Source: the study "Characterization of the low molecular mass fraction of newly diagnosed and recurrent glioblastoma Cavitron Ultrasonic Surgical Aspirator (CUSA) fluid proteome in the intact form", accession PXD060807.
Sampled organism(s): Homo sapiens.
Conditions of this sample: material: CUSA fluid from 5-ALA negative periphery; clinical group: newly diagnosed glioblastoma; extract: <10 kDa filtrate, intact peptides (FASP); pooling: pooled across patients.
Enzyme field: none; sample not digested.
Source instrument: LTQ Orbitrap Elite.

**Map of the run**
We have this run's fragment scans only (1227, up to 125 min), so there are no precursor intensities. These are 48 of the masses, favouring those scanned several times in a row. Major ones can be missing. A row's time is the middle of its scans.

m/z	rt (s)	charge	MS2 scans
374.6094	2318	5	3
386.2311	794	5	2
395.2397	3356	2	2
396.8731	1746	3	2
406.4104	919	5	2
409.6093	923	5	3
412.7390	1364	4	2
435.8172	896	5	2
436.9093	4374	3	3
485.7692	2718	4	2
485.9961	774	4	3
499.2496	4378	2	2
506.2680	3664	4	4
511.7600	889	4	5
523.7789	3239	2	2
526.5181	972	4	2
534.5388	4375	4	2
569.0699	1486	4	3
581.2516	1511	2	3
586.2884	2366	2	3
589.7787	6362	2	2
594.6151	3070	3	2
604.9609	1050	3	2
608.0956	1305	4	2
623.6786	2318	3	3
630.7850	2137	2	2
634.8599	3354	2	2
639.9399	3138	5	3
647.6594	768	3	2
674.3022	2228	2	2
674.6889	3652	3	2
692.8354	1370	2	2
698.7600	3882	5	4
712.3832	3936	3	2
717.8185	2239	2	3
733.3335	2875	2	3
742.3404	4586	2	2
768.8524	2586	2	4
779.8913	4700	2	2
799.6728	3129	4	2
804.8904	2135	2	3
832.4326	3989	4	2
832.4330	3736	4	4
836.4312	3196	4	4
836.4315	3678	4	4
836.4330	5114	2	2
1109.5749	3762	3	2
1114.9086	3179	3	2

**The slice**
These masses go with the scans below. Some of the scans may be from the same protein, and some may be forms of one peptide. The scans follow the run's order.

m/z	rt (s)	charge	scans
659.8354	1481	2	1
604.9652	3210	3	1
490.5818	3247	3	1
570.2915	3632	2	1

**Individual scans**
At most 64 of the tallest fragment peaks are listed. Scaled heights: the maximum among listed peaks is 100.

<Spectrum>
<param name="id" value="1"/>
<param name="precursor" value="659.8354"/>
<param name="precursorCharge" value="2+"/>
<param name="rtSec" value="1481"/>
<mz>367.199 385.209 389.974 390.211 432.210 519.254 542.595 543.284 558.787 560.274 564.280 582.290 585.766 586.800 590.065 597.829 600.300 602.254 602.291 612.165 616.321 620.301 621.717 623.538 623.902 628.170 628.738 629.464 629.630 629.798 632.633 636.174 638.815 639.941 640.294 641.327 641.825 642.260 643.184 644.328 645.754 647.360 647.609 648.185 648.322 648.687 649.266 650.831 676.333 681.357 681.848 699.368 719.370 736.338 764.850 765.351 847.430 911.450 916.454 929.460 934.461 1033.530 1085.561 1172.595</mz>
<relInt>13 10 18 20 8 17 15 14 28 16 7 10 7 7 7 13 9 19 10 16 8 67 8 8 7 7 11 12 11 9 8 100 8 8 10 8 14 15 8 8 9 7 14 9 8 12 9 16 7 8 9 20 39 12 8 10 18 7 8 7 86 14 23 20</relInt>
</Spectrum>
Leading candidate: SPTVSQVTERSQ - 99%
Protein: Ankyrin-1 (ANK1, P16157)
Interpreted peaks: 367.199 b(4)-H2O, 385.209 b(4), 390.211 y(3), 519.254 y(4), 543.284 b(10)++, 558.787 y(10)-H2O++, 582.290 b(6)-H2O, 586.800 b(11)++, 600.300 b(6), 602.291 y(5)-H2O, 616.321 y(11)++, 620.301 y(5), 650.831 parent-H2O++, 681.357 b(7)-H2O, 699.368 b(7), 719.370 y(6), 847.430 y(7), 911.450 b(9)-H2O, 916.454 y(8)-H2O, 929.460 b(9), 934.461 y(8), 1033.530 y(9), 1085.561 b(10), 1172.595 b(11)

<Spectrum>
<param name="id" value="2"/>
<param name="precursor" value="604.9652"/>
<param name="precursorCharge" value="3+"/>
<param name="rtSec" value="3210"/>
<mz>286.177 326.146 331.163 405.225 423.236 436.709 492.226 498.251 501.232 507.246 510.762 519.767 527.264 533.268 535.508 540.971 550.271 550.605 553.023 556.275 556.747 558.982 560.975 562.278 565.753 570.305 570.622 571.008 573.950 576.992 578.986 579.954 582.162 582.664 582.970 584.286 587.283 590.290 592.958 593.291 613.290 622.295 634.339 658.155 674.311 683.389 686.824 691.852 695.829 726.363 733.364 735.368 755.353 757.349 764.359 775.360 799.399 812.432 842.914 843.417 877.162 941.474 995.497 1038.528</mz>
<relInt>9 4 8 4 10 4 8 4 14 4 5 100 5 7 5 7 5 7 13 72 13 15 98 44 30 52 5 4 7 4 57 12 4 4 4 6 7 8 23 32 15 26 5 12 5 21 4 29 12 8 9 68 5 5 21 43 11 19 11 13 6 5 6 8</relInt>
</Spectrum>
Leading candidate: GASQSDKTPEELFHPLG - 99%
Protein: Solute carrier family 2, facilitated glucose transporter member 1 (SLC2A1, P11166)
Interpreted peaks: 286.177 y(3), 326.146 b(4)-H2O, 331.163 internal SDK, 405.225 y(4)-H2O, 423.236 y(4), 436.709 b(9)++, 492.226 b(10)-H2O++, 501.232 b(10)++, 510.762 y(9)-H2O++, 519.767 y(9)++, 527.264 internal ELFH, 533.268 y(14)+++, 556.747 b(11)-H2O++, 562.278 y(15)+++, 565.753 b(11)++, 570.305 y(5), 613.290 b(12)-H2O++, 622.295 b(12)++, 634.339 y(11)++, 674.311 b(7), 683.389 y(6), 686.824 b(13)-H2O++, 691.852 y(12)++, 695.829 b(13)++, 726.363 y(13)-H2O++, 735.368 y(13)++, 755.353 b(14)-H2O++, 757.349 b(8)-H2O, 764.359 b(14)++, 775.360 b(8), 799.399 y(14)++, 812.432 y(7), 842.914 y(15)++, 843.417 y(15)++ M+1, 941.474 y(8), 1038.528 y(9)

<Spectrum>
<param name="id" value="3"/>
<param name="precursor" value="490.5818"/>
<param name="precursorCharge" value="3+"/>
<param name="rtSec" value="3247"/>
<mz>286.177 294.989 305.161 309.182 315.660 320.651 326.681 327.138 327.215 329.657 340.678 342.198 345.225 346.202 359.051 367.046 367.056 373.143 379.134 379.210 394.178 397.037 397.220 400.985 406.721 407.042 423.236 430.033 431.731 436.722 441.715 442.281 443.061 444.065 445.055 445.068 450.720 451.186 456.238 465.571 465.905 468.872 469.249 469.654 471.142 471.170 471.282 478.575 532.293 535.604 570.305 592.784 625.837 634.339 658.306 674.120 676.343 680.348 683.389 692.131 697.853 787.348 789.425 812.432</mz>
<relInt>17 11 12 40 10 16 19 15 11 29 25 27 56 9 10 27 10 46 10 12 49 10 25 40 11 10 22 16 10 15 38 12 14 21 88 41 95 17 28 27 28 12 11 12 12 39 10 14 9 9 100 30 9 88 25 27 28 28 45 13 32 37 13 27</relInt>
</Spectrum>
Relative to scan 2, this peptide measures about 343.15 Da lighter. Shared peaks include that scan's y(3), y(4), y(5), y(6), y(7) and y(11)++. Moved by the same mass, divided by the ion's charge: scan 2's b(10)++ to 329.657 (b(6)++ here), b(11)++ to 394.178 (b(7)++ here), b(12)++ to 450.720 (b(8)++ here), b(14)++ to 592.784 (b(10)++ here).
Leading candidate: SDKTPEELFHPLG - 99%
Protein: Solute carrier family 2, facilitated glucose transporter member 1 (SLC2A1, P11166)
Interpreted peaks: 286.177 y(3), 320.651 b(6)-H2O++, 329.657 b(6)++, 342.198 y(6)++, 394.178 b(7)++, 406.721 y(7)++, 423.236 y(4), 441.715 b(8)-H2O++, 450.720 b(8)++, 570.305 y(5), 592.784 b(10)++, 634.339 y(11)++, 658.306 b(6), 683.389 y(6), 697.853 b(12)++, 787.348 b(7), 812.432 y(7)

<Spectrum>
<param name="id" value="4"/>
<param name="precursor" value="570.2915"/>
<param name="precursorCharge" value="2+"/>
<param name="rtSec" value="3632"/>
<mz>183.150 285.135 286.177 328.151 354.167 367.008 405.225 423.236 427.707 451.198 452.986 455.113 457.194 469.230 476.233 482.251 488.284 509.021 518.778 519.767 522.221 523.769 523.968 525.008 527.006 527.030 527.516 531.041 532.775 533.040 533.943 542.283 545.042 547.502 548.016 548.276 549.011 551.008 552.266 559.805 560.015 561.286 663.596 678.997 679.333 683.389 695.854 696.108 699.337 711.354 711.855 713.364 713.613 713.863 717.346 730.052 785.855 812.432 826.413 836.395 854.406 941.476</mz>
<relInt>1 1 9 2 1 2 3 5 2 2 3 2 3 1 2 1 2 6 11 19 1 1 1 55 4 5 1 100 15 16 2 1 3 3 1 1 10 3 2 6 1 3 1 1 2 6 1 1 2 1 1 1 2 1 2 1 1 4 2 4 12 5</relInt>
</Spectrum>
Relative to scan 3, this peptide measures about 330.16 Da lighter. The peaks in common include that scan's y(3), y(4), y(6) and y(7). Shifted by that mass, divided by the ion's charge: that scan's b(6) to 328.151 (b(3) here), b(7) to 457.194 (b(4) here), b(10)++ to 427.707 (b(7)++ here), b(12)++ to 532.775 (b(9)++ here).
Leading candidate: TPEELFHPLG - 99%
Protein: Solute carrier family 2, facilitated glucose transporter member 1 (SLC2A1, P11166)
Interpreted peaks: 286.177 y(3), 328.151 b(3), 405.225 y(4)-H2O, 423.236 y(4), 427.707 b(7)++, 457.194 b(4), 469.230 internal PEEL, 476.233 b(8)++, 519.767 y(9)++, 523.769 b(9)-H2O++, 532.775 b(9)++, 552.266 b(5)-H2O, 561.286 parent-H2O++, 683.389 y(6), 699.337 b(6)-H2O, 717.346 b(6), 812.432 y(7), 826.413 a(7), 836.395 b(7)-H2O, 854.406 b(7), 941.476 y(8)

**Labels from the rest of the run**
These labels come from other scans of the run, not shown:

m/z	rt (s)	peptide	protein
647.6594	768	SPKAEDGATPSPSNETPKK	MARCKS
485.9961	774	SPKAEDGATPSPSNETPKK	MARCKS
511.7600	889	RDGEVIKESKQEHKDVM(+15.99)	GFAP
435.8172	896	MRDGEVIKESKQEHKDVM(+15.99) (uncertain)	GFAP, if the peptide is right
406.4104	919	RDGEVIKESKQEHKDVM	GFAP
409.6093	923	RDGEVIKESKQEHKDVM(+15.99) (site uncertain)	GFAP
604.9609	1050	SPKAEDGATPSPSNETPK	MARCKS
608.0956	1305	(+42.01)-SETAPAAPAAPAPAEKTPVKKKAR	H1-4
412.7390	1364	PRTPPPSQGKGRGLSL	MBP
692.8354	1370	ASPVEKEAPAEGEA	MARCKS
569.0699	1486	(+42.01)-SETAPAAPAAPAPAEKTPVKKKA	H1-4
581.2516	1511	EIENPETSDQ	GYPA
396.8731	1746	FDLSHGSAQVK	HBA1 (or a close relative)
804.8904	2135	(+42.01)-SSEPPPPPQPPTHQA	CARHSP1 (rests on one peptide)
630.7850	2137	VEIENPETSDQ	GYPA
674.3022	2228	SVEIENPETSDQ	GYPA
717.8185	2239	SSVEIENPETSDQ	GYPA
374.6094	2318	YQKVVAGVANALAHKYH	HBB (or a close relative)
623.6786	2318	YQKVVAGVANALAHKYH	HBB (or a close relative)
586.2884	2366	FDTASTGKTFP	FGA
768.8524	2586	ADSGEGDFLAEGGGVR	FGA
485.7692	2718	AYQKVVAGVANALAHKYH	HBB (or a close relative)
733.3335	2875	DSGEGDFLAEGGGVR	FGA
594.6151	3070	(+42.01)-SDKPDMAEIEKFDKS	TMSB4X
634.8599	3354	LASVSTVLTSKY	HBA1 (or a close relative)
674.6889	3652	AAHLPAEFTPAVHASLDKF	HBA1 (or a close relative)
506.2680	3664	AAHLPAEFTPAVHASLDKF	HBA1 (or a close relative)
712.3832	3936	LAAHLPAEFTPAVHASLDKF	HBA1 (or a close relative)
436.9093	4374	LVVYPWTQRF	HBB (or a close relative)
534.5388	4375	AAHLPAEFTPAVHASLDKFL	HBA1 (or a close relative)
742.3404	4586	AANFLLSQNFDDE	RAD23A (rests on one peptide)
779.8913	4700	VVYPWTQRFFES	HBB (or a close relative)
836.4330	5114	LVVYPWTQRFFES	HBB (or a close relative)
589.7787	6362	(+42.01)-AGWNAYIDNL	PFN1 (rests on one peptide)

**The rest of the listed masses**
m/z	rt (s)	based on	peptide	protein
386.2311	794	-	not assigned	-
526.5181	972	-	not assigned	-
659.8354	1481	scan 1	SPTVSQVTERSQ	ANK1
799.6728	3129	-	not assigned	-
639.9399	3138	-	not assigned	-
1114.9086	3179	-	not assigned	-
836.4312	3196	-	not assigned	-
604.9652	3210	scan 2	GASQSDKTPEELFHPLG	SLC2A1
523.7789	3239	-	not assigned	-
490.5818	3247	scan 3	SDKTPEELFHPLG	SLC2A1
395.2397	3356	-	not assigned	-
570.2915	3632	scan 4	TPEELFHPLG	SLC2A1
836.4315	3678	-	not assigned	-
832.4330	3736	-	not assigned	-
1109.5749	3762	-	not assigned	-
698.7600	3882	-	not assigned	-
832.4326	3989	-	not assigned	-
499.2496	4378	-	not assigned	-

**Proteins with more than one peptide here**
- Scans 2, 3 and 4: 3 peptides of Solute carrier family 2, facilitated glucose transporter member 1 (SLC2A1, P11166). These scans cover residues 471-487 of its 492 residues.